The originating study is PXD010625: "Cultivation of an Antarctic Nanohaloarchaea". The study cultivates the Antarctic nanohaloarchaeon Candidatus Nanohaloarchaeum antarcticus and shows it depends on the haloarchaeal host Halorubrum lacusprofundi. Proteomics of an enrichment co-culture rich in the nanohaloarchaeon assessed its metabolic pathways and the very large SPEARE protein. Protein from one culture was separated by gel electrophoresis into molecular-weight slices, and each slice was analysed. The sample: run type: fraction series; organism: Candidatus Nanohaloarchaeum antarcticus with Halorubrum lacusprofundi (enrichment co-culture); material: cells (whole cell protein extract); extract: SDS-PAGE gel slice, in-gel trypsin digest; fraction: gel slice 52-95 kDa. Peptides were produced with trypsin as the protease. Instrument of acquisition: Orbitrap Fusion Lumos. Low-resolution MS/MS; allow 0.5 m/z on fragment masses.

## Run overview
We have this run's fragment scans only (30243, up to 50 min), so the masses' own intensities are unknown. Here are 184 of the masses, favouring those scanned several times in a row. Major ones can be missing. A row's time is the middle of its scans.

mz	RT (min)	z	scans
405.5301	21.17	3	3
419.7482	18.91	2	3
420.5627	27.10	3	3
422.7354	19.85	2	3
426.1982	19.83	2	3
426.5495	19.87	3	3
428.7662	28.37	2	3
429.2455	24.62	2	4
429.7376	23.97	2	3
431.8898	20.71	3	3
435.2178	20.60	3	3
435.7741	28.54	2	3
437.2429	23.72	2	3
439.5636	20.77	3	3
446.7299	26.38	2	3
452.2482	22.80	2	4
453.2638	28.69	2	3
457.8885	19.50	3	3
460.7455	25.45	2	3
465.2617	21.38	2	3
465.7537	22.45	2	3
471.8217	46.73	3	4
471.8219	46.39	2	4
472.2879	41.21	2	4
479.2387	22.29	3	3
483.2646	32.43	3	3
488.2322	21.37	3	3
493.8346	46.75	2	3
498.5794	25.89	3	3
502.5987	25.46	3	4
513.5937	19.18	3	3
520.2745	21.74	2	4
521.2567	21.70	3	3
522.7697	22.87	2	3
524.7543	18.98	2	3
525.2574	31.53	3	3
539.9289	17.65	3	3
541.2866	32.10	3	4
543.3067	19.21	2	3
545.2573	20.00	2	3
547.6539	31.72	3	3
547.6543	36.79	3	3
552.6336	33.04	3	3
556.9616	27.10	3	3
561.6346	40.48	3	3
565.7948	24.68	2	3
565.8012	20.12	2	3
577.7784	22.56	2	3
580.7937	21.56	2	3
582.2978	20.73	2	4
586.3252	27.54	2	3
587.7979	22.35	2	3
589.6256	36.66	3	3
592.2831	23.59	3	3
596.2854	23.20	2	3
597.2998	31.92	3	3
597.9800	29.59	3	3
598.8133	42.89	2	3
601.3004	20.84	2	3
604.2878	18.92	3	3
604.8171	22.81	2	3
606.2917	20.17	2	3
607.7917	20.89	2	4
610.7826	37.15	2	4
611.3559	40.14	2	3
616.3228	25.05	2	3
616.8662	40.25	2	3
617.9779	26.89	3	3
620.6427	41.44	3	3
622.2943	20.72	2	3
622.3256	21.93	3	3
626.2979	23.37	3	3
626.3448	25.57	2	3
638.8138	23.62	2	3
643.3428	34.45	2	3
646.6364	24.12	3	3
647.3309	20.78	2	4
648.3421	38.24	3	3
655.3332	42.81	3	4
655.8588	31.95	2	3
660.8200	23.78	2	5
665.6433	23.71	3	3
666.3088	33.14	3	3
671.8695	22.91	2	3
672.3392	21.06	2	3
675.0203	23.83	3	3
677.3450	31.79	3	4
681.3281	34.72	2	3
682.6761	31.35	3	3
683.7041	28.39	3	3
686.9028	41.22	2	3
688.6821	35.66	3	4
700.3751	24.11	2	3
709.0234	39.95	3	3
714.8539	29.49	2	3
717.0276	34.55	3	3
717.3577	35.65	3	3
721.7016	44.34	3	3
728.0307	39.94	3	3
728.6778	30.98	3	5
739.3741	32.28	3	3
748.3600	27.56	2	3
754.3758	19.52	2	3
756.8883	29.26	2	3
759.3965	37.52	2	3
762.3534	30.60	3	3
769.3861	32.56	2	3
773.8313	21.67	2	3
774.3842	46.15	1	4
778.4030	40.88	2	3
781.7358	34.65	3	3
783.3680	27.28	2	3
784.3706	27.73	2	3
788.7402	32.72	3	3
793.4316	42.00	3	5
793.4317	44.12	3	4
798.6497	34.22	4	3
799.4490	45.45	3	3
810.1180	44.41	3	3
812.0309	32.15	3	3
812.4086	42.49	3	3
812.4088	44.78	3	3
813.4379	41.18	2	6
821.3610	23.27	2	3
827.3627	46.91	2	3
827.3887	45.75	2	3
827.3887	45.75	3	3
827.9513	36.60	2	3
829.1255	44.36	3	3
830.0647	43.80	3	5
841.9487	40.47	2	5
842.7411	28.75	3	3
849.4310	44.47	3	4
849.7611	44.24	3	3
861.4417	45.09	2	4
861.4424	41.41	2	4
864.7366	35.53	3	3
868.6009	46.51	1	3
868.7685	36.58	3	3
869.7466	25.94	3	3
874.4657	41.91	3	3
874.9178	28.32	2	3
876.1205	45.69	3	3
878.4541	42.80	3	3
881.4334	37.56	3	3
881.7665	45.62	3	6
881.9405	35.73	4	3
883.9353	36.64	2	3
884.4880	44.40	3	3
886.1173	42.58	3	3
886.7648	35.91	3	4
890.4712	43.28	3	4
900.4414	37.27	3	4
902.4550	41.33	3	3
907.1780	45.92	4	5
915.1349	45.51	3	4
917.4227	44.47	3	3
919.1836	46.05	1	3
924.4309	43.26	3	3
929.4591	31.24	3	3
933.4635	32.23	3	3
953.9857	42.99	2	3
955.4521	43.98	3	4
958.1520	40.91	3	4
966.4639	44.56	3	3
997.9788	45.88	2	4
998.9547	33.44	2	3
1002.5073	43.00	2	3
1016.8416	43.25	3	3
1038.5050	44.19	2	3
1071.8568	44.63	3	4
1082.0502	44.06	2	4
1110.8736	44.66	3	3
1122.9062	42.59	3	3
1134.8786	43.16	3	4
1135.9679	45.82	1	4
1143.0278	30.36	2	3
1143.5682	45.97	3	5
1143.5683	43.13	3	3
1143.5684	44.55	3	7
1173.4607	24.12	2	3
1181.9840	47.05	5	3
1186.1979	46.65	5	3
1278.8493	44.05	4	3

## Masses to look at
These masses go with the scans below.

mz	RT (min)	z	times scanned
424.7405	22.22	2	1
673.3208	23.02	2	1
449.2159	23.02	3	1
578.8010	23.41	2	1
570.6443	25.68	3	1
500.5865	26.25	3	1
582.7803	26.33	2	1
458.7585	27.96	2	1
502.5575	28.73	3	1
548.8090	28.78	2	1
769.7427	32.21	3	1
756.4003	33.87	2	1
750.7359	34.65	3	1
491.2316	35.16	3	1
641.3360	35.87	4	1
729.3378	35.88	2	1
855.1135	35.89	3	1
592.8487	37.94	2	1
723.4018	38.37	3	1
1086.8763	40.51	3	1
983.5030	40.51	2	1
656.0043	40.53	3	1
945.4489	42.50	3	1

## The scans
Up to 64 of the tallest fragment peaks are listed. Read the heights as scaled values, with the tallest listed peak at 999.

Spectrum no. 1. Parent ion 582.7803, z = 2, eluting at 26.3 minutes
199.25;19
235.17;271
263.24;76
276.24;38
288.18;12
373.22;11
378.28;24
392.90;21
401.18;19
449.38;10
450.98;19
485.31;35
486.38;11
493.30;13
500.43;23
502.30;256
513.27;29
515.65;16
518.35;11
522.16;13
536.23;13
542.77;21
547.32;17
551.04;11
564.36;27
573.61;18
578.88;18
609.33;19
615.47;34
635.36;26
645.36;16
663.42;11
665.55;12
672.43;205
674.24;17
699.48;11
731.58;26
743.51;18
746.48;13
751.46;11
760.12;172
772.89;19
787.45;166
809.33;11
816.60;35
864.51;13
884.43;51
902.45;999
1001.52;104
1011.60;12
Identified fragments:
y(8) 902.45
a(2) 235.17
y(4) 502.30
y(6) 672.43
y(7) 787.45
y(9) 1001.52
b(2) 263.24
y(8)-H2O 884.43
y(2) 276.24
y(4)-NH3 485.31
y(5) 615.47
a(6) 635.36
b(3) 378.28
y(4)-NH3 isotope 486.38
Putative peptide: YVDDGLPETR
How sure: almost certain

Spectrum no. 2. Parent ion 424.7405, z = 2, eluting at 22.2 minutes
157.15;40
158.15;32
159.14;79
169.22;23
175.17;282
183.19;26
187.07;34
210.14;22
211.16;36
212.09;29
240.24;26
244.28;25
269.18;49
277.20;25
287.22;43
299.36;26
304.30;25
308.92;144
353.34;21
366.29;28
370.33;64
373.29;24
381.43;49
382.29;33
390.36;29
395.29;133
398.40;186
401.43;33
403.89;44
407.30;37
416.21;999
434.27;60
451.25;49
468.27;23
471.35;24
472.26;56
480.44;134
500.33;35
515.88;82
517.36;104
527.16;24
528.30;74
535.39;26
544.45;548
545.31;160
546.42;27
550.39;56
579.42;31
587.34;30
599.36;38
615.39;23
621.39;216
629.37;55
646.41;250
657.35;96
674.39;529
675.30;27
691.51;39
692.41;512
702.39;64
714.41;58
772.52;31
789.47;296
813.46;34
Identified fragments:
precursor-H2O 2+ 416.21
b(6) 674.39
y(6) 692.41
y(1) 175.17
a(6) 646.41
y(5) 621.39
b(4) 398.40
a(5) 517.36
b(6)-NH3 657.35
b(5)-NH3 528.30
a(4) 370.33
y(3)-NH3 434.27
y(4) 550.39
y(3) 451.25
y(2)-NH3 287.22
y(1)-H2O 157.15
b(2)-NH3 211.16
b(3) 299.36
y(2) 304.30
b(2)-H2O 210.14
Putative peptide: RAAVFER
How sure: almost certain

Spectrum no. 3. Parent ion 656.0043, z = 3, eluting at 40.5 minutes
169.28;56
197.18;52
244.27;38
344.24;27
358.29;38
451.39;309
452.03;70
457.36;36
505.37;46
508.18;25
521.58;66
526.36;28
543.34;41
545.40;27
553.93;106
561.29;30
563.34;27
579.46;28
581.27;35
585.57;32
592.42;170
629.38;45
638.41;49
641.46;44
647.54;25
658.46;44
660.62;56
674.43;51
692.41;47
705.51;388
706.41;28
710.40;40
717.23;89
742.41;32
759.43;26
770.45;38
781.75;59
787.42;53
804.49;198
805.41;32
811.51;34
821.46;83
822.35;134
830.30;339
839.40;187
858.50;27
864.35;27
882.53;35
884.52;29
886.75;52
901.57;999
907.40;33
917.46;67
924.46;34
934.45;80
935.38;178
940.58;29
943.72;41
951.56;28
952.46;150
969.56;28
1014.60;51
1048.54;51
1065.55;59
Identified fragments:
y(8) 901.57
y(6) 705.51
y(8) 2+ 451.39
y(7) 804.49
b(7) 839.40
b(8)-NH3 935.38
y(5) 592.42
b(8) 952.46
b(7)-NH3 822.35
b(7)-H2O 821.46
b(8)-H2O 934.45
b(9) 1065.55
b(9)-NH3 1048.54
y(9) 1014.60
y(4) 505.37
b(6) 710.40
y(2) 244.27
y(3) 358.29
b(5) 581.27
y(7) isotope 805.41
y(6) isotope 706.41
Putative peptide: MFSNTEELLPVISFNPK
How sure: almost certain

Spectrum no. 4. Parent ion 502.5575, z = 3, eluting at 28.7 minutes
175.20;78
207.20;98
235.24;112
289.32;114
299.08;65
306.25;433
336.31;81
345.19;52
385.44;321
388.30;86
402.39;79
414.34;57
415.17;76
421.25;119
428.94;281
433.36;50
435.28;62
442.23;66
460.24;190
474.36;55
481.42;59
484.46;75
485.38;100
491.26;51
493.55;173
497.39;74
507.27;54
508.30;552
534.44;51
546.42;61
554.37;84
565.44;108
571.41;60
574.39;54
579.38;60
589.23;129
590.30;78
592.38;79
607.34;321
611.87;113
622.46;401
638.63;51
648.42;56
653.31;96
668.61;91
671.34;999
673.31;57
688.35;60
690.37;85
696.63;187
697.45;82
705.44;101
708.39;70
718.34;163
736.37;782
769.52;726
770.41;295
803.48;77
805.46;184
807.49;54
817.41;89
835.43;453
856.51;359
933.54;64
Identified fragments:
y(5) 671.34
b(6) 736.37
b(7) 835.43
y(6) 2+ 385.44
b(5) 607.34
b(4) 460.24
b(6)-H2O 718.34
b(5)-H2O 589.23
y(5)-H2O 653.31
b(7)-H2O 817.41
y(5) 2+ 336.31
y(1) 175.20
b(4)-H2O 442.23
y(4)-NH3 507.27
b(3) 345.19
Putative peptide: KTDDFEVFSDM(ox)R
How sure: almost certain

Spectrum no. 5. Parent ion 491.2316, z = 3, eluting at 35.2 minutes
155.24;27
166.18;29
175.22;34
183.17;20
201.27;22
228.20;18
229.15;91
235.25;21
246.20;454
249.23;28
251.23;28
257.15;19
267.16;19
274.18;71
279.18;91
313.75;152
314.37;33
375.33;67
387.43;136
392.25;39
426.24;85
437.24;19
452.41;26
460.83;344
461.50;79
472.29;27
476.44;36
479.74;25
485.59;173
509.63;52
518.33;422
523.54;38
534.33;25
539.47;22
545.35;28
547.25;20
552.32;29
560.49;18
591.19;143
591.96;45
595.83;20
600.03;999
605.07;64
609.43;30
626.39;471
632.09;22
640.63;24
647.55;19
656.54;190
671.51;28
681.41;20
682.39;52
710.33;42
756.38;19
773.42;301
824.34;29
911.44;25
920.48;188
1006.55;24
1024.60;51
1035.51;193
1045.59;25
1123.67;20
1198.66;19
Identified fragments:
y(9) 2+ 600.03
y(5) 626.39
a(2) 246.20
y(8) 2+ 518.33
y(7) 2+ 460.83
y(6) 773.42
y(8) 1035.51
y(10) 2+ 656.54
y(7) 920.48
precursor-H2O 3+ 485.59
y(5) 2+ 313.75
y(9)-H2O 2+ or y(9)-NH3 2+ 591.19
y(6) 2+ 387.43
b(2) 274.18
y(3) 375.33
y(1) 175.22
b(4) 552.32
y(4)-NH3 472.29
b(4)-H2O 534.33
y(9) 1198.66
b(3) 437.24
Putative peptide: C(cam)LYDFFHNSIR
How sure: almost certain

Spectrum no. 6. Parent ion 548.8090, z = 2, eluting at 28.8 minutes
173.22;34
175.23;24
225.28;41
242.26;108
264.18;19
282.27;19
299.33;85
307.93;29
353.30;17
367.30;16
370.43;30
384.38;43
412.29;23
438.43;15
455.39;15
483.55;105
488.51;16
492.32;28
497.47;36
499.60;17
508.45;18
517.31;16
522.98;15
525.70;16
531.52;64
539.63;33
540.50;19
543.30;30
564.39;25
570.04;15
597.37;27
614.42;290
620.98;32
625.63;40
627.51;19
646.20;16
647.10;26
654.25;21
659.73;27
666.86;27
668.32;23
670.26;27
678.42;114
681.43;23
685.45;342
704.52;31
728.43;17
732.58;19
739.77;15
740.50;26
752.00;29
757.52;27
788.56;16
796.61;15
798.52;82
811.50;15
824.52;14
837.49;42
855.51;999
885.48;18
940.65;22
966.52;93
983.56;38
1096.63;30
Identified fragments:
y(8) 855.51
y(6) 685.45
y(5) 614.42
b(2) 242.26
y(9)-H2O 2+ or b(5) 483.55
y(9)-NH3 966.52
b(3) 299.33
y(7) 798.52
a(4) 384.38
y(8)-H2O 837.49
b(2)-NH3 225.28
y(9) 983.56
y(5) 2+ 307.93
y(9) 2+ 492.32
y(5)-NH3 597.37
y(1) 175.23
b(4) 412.29
y(6)-NH3 668.32
y(4) 517.31
Putative peptide: LQGIAPNLDR
How sure: almost certain

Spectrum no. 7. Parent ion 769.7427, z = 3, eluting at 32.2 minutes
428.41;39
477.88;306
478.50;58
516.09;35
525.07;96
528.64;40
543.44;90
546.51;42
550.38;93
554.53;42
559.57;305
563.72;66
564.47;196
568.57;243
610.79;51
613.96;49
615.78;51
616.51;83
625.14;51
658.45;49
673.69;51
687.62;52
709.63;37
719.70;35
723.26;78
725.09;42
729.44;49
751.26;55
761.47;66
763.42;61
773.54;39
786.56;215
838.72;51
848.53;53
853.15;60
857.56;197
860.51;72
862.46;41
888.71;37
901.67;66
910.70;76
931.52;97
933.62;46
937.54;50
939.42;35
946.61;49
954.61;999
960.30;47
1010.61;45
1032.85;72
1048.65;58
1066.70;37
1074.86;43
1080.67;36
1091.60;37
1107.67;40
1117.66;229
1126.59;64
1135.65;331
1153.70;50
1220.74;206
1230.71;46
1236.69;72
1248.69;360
Identified fragments:
y(10) 954.61
b(10)-H2O 1135.65
y(8) 786.56
y(9) 857.56
y(5) 543.44
y(18) 2+ 910.70
b(14) 2+ 761.47
b(10) 1153.70
y(6) 658.45
y(7) 729.44
y(19) 2+ 960.30
b(20) 2+ 1010.61
Putative peptide: (cam)-EAMVPRPDVTSIPAGADLAAIR
How sure: about even
Not ruled out: EAM(cam)VPRPDVTSIPAGADLAAIR [less likely]; E(cam)AMVPRPDVTSIPAGADLAAIR [less likely]
Too few site-determining ions to place the modification firmly.

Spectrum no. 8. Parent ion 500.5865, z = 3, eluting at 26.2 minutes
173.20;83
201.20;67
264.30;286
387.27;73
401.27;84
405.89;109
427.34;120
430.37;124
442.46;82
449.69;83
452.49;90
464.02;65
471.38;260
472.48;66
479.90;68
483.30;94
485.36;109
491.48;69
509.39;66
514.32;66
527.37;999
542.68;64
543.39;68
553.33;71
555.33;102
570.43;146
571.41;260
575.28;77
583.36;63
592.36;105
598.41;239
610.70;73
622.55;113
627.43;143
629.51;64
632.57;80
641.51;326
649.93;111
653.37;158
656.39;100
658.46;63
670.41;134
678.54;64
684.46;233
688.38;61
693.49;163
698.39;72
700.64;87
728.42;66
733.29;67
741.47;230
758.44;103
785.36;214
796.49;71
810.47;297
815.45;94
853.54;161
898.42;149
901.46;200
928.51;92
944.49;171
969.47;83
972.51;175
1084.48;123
Identified fragments:
y(5) 527.37
y(5) 2+ 264.30
b(5) 571.41
y(6) 598.41
b(6) 684.46
b(7) 741.47
b(8) 901.46
b(9) 972.51
y(4) 430.37
y(7) 758.44
y(8) 815.45
y(9) 928.51
b(3) 401.27
b(8)-H2O 2+ 442.46
b(5)-H2O 553.33
a(5) 543.39
b(3) 2+ 201.20
b(4) 514.32
y(5)-H2O 509.39
Putative peptide: ERDLGLGC(cam)APGTPR isolated at M+1
How sure: almost certain

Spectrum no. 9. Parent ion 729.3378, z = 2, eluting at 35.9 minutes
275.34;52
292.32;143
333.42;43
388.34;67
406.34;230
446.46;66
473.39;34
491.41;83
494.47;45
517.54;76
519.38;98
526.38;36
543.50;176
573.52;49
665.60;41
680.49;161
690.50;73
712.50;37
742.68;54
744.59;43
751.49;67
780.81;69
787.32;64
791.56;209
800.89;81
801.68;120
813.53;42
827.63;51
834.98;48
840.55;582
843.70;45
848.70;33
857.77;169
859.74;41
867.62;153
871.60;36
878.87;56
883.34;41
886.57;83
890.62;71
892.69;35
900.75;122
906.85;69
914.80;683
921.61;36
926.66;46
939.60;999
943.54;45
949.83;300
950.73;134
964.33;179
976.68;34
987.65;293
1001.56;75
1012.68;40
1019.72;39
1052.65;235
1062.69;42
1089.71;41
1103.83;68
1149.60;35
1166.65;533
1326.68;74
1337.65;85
Identified fragments:
y(8) 939.60
y(7) 840.55
y(10) 1166.65
y(9) 1052.65
b(3) 406.34
y(6) 680.49
b(2) 292.32
b(4) 519.38
a(4) 491.41
y(5) 517.54
y(11) 1326.68
b(3)-H2O 388.34
y(4) 446.46
y(3) 333.42
b(8) 1012.68
y(8)-H2O 921.61
Putative peptide: MC(cam)NIVC(cam)YALSAR
How sure: almost certain

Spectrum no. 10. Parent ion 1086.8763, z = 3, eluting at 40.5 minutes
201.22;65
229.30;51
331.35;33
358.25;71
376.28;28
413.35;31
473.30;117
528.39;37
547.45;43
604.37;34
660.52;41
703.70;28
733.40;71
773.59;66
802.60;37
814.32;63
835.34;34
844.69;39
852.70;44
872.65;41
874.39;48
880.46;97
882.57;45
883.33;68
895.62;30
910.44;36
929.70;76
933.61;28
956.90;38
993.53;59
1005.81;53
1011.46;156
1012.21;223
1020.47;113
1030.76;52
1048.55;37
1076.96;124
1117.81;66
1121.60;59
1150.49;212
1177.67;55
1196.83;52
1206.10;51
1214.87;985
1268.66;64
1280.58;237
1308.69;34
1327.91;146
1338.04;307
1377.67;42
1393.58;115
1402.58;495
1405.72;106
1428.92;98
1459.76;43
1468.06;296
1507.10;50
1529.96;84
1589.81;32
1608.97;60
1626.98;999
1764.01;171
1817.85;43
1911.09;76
Identified fragments:
y(16) 1626.98
y(12) or y(22) 2+ 1214.87
y(25) 2+ 1402.58
y(24) 2+ 1338.04
y(26) 2+ 1468.06
y(23) 2+ 1280.58
y(21) 2+ 1150.49
y(17) 1764.01
y(27) 3+ or y(19)-H2O 2+ 1011.46
y(13) 1327.91
y(20) 2+ 1076.96
y(25)-H2O 2+ 1393.58
y(19) 2+ 1020.47
y(14) 1428.92
y(15) 1529.96
y(18) 1911.09
y(9) 929.70
y(11) 1117.81
y(7) 773.59
y(16)-H2O 1608.97
y(12)-H2O 1196.83
y(10) 1030.76
y(17) 2+ 882.57
y(5) 547.45
y(8) 872.65
y(6) 660.52
y(3) 331.35
Putative peptide: AGVPMEDMEFIQFHPTTLPSTGVLISEGVR
How sure: almost certain

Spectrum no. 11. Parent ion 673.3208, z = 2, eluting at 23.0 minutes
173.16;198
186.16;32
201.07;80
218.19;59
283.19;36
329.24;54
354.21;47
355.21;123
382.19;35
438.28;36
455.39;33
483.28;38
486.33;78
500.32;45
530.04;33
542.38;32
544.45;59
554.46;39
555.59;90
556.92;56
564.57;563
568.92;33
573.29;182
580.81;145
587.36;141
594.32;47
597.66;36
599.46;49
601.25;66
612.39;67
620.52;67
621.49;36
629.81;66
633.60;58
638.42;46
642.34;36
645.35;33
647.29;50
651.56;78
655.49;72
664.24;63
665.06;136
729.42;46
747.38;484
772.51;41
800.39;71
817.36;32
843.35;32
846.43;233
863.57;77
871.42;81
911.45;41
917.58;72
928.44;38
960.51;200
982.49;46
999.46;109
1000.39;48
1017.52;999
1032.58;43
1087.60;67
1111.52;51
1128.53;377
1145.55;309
Identified fragments:
y(9) 1017.52
y(10)-H2O 2+ or b(10) 2+ 564.57
y(6) 747.38
b(10) 1128.53
y(10) 1145.55
y(7) 846.43
y(8) 960.51
a(2) 173.16
y(10) 2+ 573.29
y(5) 587.36
y(3) 355.21
y(9)-H2O 999.46
b(2) 201.07
y(4) 486.33
y(11) 2+ 629.81
y(2) 218.19
b(3) 329.24
b(10)-NH3 1111.52
b(6) 599.46
y(6)-H2O 729.42
b(5) 500.32
b(5)-NH3 483.28
b(8)-NH3 843.35
Putative peptide: SLQGNVC(cam)TMHAK
How sure: almost certain

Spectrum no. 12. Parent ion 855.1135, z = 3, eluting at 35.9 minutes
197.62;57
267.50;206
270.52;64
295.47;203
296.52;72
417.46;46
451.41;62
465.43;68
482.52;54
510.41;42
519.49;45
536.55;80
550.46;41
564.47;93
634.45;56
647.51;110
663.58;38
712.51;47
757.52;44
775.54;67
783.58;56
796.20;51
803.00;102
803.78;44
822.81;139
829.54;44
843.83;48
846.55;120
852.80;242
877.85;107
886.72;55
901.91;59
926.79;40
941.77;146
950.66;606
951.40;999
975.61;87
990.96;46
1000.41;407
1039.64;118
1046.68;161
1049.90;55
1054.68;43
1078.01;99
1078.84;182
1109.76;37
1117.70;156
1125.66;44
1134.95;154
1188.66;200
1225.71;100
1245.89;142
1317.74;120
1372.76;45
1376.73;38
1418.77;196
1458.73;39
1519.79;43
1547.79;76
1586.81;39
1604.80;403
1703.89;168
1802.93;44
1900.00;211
Identified fragments:
y(18) 2+ 950.66
y(19) 2+ 1000.41
y(15) 1604.80
y(16) 2+ 852.80
y(18) 1900.00
y(11) 1188.66
y(13) 1418.77
y(16) 1703.89
y(9) 1046.68
y(10) 1117.70
y(22) 2+ 1134.95
y(18)-H2O 2+ 941.77
b(12) 1245.89
y(7) 846.55
y(12) 1317.74
y(5) 647.51
y(15) 2+ 803.00
y(21) 2+ 1078.01
b(5) 564.47
y(8) 975.61
y(14) 1547.79
b(4) 465.43
y(6) 775.54
y(17) 2+ 901.91
y(20) 2+ 1049.90
y(6)-H2O 757.52
y(7)-NH3 829.54
y(17) 1802.93
y(22)-H2O 2+ 1125.66
y(4) 510.41
y(15)-H2O 1586.81
b(6) 663.58
Putative peptide: FFIGVVPVVGETEAAAEAKHEAYK isolated at M+1
How sure: almost certain

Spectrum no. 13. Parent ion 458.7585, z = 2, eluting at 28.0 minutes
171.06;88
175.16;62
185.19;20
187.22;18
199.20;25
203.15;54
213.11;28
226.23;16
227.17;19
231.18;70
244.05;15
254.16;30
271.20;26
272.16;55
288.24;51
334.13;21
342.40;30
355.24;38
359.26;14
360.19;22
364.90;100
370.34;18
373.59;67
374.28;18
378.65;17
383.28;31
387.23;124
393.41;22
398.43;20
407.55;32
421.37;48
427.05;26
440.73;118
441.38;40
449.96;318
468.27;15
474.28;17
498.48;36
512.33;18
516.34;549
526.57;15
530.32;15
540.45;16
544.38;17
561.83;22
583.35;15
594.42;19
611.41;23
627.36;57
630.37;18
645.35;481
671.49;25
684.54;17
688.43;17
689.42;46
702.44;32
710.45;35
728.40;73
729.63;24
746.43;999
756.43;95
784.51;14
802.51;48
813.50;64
Identified fragments:
y(6) 746.43
y(4) 516.34
y(5) 645.35
precursor-H2O 2+ 449.96
y(3) 387.23
y(6)-H2O 2+ 364.90
b(2) 171.06
y(6)-H2O 728.40
y(1) 175.16
y(5)-H2O 627.36
b(3) 272.16
y(2) 288.24
b(4)-H2O 383.28
b(3)-H2O 254.16
y(2)-NH3 271.20
b(6)-H2O 611.41
Putative peptide: GLTEEVIR
How sure: almost certain

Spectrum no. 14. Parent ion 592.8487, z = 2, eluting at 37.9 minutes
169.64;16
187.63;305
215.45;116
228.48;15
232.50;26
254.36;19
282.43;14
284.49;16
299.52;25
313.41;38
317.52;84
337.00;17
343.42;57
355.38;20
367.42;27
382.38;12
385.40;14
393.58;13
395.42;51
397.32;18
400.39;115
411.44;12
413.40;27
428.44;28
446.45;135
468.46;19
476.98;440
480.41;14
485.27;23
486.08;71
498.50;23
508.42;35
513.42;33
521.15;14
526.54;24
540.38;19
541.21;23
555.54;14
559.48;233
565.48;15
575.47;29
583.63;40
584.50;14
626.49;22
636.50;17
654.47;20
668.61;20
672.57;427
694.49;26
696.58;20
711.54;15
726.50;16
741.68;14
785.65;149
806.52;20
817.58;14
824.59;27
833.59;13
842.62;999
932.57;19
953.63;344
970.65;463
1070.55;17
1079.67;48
Identified fragments: none
Putative peptide: unknown

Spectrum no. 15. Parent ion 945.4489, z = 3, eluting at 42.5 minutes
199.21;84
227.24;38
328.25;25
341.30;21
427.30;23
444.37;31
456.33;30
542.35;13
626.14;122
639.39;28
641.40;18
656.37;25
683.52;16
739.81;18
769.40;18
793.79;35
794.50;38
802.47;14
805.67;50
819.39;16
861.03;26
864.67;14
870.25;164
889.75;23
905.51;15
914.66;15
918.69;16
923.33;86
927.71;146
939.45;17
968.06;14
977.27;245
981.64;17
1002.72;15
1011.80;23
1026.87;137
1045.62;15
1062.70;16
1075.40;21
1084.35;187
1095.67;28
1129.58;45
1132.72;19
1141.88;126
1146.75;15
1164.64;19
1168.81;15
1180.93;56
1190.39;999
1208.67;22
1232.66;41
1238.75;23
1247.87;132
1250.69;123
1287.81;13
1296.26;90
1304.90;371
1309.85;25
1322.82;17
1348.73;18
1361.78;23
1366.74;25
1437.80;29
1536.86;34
Identified fragments:
y(21) 2+ 1190.39
y(23) 2+ 1304.90
y(17) 2+ 977.27
y(19) 2+ 1084.35
y(15) 2+ or y(23) 3+ 870.25
y(16) 2+ 927.71
y(18) 2+ 1026.87
y(22) 2+ 1247.87
y(20) 2+ 1141.88
y(11) 1250.69
y(11) 2+ 626.14
a(2) 199.21
y(14) 2+ 805.67
b(21)-H2O 2+ 1129.58
y(11)-H2O 1232.66
b(2) 227.24
y(21) 3+ 793.79
y(3) 444.37
b(4) 456.33
y(5)-NH3 639.39
y(15)-H2O 2+ 861.03
y(5) 656.37
y(3)-NH3 427.30
y(22)-H2O 2+ 1238.75
b(11)-NH3 1208.67
b(3) 341.30
Putative peptide: LINDPDDVVDEMLDGMTAAYPDRLR
How sure: almost certain

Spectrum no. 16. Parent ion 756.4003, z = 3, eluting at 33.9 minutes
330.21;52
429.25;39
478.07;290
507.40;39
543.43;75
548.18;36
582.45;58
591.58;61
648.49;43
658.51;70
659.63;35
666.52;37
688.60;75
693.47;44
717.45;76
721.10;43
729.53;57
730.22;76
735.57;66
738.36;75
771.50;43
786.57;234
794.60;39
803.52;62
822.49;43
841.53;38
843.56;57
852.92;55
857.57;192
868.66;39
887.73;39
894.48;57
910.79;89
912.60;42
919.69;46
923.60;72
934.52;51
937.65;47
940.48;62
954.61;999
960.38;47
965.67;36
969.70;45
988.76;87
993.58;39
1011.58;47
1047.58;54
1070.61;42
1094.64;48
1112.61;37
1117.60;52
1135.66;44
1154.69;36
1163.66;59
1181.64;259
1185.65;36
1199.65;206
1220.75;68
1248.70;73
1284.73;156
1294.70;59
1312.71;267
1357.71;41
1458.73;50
Identified fragments:
y(10) 954.61
y(10) 2+ 478.07
b(12) 1312.71
b(11)-H2O 1181.64
y(8) 786.57
b(11) 1199.65
y(9) 857.57
a(12) 1284.73
y(18) 2+ 910.79
y(5) 543.43
y(6) 658.51
y(15) 2+ 735.57
b(12)-H2O 1294.70
y(7) 729.53
b(8)-H2O 894.48
b(3)-H2O 330.21
b(10)-H2O 1094.64
b(9) 1011.58
b(8) 912.60
b(9)-H2O 993.58
b(10) 1112.61
y(12) 1154.69
y(6) isotope 659.63
Putative peptide: EAM(ox)VPRPDVTSIPAGADLAAIR isolated at M+1
How sure: almost certain

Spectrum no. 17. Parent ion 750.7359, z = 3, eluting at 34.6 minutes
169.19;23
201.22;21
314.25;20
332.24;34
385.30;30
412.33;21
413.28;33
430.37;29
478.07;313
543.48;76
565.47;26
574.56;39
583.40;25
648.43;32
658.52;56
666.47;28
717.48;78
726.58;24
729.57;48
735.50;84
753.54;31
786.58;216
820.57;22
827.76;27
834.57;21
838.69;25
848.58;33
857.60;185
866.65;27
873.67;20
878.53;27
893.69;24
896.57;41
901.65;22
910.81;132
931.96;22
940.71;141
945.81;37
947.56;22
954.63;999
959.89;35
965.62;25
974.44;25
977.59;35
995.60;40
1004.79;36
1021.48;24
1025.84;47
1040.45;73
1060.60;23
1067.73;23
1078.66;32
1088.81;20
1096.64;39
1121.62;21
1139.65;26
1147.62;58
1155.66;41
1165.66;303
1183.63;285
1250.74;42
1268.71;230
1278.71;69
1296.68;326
Identified fragments:
y(10) 954.63
b(12) 1296.68
y(10) 2+ 478.07
b(11)-H2O 1165.66
b(11) 1183.63
y(8) 786.58
y(9) 857.60
y(18) 2+ 910.81
y(15) 2+ 735.50
y(5) 543.48
b(12)-H2O 1278.71
y(6) 658.52
y(7) 729.57
y(20) 2+ 1025.84
b(8) 896.57
b(9) 995.60
b(10) 1096.64
b(9)-H2O 977.59
b(3) 332.24
b(10)-H2O 1078.66
y(4) 430.37
b(6)-H2O 666.47
b(8)-H2O 878.53
y(11) 1067.73
b(2) 201.22
b(3)-H2O 314.25
Putative peptide: EAMVPRPDVTSIPAGADLAAIR
How sure: almost certain

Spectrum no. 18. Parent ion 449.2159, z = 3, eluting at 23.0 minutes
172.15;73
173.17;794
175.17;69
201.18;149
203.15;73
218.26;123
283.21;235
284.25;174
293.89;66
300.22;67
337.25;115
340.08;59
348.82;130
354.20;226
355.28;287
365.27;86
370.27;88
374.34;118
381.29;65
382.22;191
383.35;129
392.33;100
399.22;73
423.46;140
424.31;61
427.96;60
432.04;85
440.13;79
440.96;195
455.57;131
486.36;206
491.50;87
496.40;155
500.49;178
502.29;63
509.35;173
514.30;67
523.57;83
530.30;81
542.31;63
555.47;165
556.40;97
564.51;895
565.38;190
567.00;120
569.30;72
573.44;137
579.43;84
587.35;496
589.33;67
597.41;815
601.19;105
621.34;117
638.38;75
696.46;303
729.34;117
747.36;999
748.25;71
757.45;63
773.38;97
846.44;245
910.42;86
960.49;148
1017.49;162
The same neutral mass as scan 11, at another charge and at about the same time. Recurring here: scan 11's y(3), y(4), y(5), y(6), y(7), y(8), y(9) and y(10) 2+.
Identified fragments:
y(6) 747.36
y(10)-H2O 2+ or b(10) 2+ 564.51
a(2) 173.17
y(5) 587.35
y(3) 355.28
y(7) 846.44
y(4) 486.36
y(9) 2+ 509.35
y(9) 1017.49
b(9) 2+ 496.40
b(2) 201.18
y(8) 960.49
y(10) 2+ 573.44
y(2) 218.26
y(6) 2+ 374.34
y(6)-H2O 729.34
y(3)-H2O 337.25
y(5)-H2O 569.30
y(6) isotope 748.25
b(6) 2+ 300.22
Putative peptide: SLQGNVC(cam)TMHAK
How sure: almost certain

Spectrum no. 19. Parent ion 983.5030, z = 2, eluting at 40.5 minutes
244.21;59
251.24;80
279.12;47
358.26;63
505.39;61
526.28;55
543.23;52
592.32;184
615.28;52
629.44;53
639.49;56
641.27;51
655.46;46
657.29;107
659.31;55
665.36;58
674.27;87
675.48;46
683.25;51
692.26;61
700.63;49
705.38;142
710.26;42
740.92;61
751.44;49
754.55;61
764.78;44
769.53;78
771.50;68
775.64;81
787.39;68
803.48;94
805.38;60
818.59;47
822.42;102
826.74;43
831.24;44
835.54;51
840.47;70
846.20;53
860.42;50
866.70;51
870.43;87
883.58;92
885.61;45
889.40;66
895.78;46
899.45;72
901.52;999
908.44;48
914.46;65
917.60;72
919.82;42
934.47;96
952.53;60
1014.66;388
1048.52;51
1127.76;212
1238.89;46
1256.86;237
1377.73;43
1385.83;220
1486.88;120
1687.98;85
Same neutral mass as scan 3, in a different charge state and at about the same time. Shared peaks include that scan's b(8), y(2), y(3), y(4), y(5), y(6), y(8) and y(9).
Identified fragments:
y(8) 901.52
y(9) 1014.66
y(11) 1256.86
y(12) 1385.83
y(10) 1127.76
y(5) 592.32
y(6) 705.38
y(13) 1486.88
b(7)-NH3 822.42
b(8)-H2O 934.47
y(8)-H2O 883.58
y(15) 1687.98
a(2) 251.24
y(7)-NH3 787.39
y(3) 358.26
b(6)-H2O 692.26
y(4) 505.39
b(8) 952.53
y(2) 244.21
y(15)-H2O 2+ 835.54
b(9)-NH3 1048.52
b(2) 279.12
y(11)-H2O 1238.89
b(6) 710.26
Putative peptide: MFSNTEELLPVISFNPK
How sure: almost certain

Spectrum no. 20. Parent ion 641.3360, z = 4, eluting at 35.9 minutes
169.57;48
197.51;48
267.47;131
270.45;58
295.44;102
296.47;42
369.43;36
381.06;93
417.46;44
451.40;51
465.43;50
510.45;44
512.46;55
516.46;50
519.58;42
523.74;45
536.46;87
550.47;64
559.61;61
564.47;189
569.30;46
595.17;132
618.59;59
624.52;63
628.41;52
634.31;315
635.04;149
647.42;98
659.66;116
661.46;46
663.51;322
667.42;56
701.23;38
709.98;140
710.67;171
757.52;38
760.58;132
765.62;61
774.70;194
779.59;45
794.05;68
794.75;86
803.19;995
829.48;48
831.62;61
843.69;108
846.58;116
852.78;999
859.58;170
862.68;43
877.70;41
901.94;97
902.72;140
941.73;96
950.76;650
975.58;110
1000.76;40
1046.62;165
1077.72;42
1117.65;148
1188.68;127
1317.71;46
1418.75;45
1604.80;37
Identified fragments:
y(16) 2+ 852.78
y(15) 2+ 803.19
y(18) 2+ 950.76
b(6) 663.51
y(18) 3+ 634.31
y(14) 2+ 774.70
b(5) 564.47
b(8) 859.58
y(9) 1046.62
y(10) 1117.65
y(13) 2+ 709.98
y(11) 2+ 595.17
b(7) 760.58
y(11) 1188.68
y(7) 846.58
y(12) 2+ 659.66
y(8) 975.58
y(16)-H2O 2+ 843.69
b(2) 295.44
y(5) 647.42
y(17) 2+ 901.94
y(18)-H2O 2+ 941.73
b(7) 2+ 381.06
a(5) 536.46
b(16) 2+ 794.75
y(10) 2+ 559.61
y(14)-H2O 2+ 765.62
a(8) 831.62
b(4) 465.43
y(7)-NH3 829.48
y(12) 1317.71
y(13) 1418.75
y(4) 510.45
y(6)-H2O 757.52
y(15) 1604.80
Putative peptide: FFIGVVPVVGETEAAAEAKHEAYK
How sure: almost certain

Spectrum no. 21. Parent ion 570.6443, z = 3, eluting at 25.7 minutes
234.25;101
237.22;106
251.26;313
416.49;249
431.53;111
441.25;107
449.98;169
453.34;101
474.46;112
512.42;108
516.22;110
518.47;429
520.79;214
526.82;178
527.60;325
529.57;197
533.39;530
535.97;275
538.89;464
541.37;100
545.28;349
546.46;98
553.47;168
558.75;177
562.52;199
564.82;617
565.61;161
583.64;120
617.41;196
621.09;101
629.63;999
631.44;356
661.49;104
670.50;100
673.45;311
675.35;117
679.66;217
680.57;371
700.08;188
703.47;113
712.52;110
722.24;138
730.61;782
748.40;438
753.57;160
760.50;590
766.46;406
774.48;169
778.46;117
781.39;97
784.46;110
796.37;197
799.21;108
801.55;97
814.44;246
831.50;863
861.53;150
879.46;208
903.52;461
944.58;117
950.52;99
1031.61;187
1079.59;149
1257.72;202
Identified fragments:
y(11) 2+ 629.63
y(7) 831.50
y(13) 2+ 730.61
precursor-H2O 3+ 564.82
y(6) 760.50
y(14) 3+ 533.39
b(7)-H2O 748.40
y(4) 518.47
b(7) 766.46
y(5) 631.44
b(2) 251.26
y(7) 2+ 416.49
b(8) 879.46
y(11) 1257.72
y(9) 1031.61
b(8)-H2O 861.53
b(10) 1079.59
y(8) 944.58
b(8)-H2O 2+ 431.53
y(14) 2+ 799.21
b(6)-H2O 661.49
b(4) 453.34
b(9) 950.52
Putative peptide: LHTTPESIAEINTRK
How sure: almost certain

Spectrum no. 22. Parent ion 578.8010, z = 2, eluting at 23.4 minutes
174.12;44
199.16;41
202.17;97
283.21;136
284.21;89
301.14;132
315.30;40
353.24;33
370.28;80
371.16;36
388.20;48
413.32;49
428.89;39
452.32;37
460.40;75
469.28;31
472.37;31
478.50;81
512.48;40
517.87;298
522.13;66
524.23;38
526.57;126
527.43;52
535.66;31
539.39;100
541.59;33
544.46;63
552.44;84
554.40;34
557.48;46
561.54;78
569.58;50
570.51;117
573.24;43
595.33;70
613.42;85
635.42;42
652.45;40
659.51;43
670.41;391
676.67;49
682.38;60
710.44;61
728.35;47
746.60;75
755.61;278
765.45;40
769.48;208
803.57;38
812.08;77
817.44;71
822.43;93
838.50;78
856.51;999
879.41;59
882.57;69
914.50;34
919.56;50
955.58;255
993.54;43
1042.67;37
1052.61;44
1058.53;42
Identified fragments:
y(8) 856.51
y(6) 670.41
y(9) 955.58
y(7) 769.48
b(3)-H2O 283.21
b(3) 301.14
b(2) 202.17
y(2) or b(3)-NH3 284.21
y(5) 613.42
y(9) 2+ 478.50
b(4)-H2O 370.28
y(8)-H2O 838.50
y(5)-H2O 595.33
b(6) 544.46
y(3) 413.32
b(4) 388.20
a(2) 174.12
b(10)-NH3 993.54
y(6)-H2O 652.45
y(10) 1042.67
b(5)-H2O 469.28
Putative peptide: NSVSVGSIEHK
How sure: almost certain

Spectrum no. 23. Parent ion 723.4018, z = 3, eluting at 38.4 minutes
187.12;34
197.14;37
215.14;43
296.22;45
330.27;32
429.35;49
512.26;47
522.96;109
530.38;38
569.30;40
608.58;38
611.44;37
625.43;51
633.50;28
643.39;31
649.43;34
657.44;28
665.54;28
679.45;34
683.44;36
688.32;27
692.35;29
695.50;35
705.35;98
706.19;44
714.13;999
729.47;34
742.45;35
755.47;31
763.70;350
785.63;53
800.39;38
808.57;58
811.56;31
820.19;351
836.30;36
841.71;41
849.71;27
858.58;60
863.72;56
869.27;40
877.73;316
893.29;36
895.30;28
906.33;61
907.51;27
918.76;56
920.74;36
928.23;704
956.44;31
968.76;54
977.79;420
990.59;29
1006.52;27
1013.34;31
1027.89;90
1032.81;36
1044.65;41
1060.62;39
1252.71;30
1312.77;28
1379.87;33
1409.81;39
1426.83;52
Identified fragments:
y(13) 2+ 714.13
y(17) 2+ 928.23
y(18) 2+ 977.79
y(15) 2+ 820.19
y(14) 2+ 763.70
y(16) 2+ 877.73
y(9) 2+ 522.96
y(13)-H2O 2+ or y(13)-NH3 2+ 705.35
y(19) 2+ 1027.89
y(7) 858.58
y(13) 1426.83
b(6)-H2O 625.43
b(5)-H2O 512.26
b(3)-H2O 296.22
b(2) 215.14
y(9) 1044.65
b(5) 530.38
b(2)-H2O 197.14
b(7) 742.45
a(2) 187.12
y(6) 729.47
b(6) 643.39
y(12) 2+ 665.54
Putative peptide: LTVTDLVPLGDADEATLLRR
How sure: almost certain

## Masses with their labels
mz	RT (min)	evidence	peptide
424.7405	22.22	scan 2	RAAVFER
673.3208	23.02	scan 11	SLQGNVC(cam)TMHAK
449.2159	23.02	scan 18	SLQGNVC(cam)TMHAK
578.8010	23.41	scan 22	NSVSVGSIEHK
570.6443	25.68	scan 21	LHTTPESIAEINTRK
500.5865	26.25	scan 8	ERDLGLGC(cam)APGTPR isolated at M+1
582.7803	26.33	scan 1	YVDDGLPETR
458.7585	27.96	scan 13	GLTEEVIR
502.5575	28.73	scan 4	KTDDFEVFSDM(ox)R
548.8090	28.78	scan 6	LQGIAPNLDR
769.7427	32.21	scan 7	(cam)-EAMVPRPDVTSIPAGADLAAIR (only a guess)
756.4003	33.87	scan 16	EAM(ox)VPRPDVTSIPAGADLAAIR isolated at M+1
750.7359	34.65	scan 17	EAMVPRPDVTSIPAGADLAAIR
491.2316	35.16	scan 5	C(cam)LYDFFHNSIR
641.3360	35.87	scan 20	FFIGVVPVVGETEAAAEAKHEAYK
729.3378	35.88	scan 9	MC(cam)NIVC(cam)YALSAR
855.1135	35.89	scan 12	FFIGVVPVVGETEAAAEAKHEAYK isolated at M+1
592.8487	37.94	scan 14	unlabelled
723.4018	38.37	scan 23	LTVTDLVPLGDADEATLLRR
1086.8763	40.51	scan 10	AGVPMEDMEFIQFHPTTLPSTGVLISEGVR
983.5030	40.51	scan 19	MFSNTEELLPVISFNPK
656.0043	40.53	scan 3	MFSNTEELLPVISFNPK
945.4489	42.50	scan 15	LINDPDDVVDEMLDGMTAAYPDRLR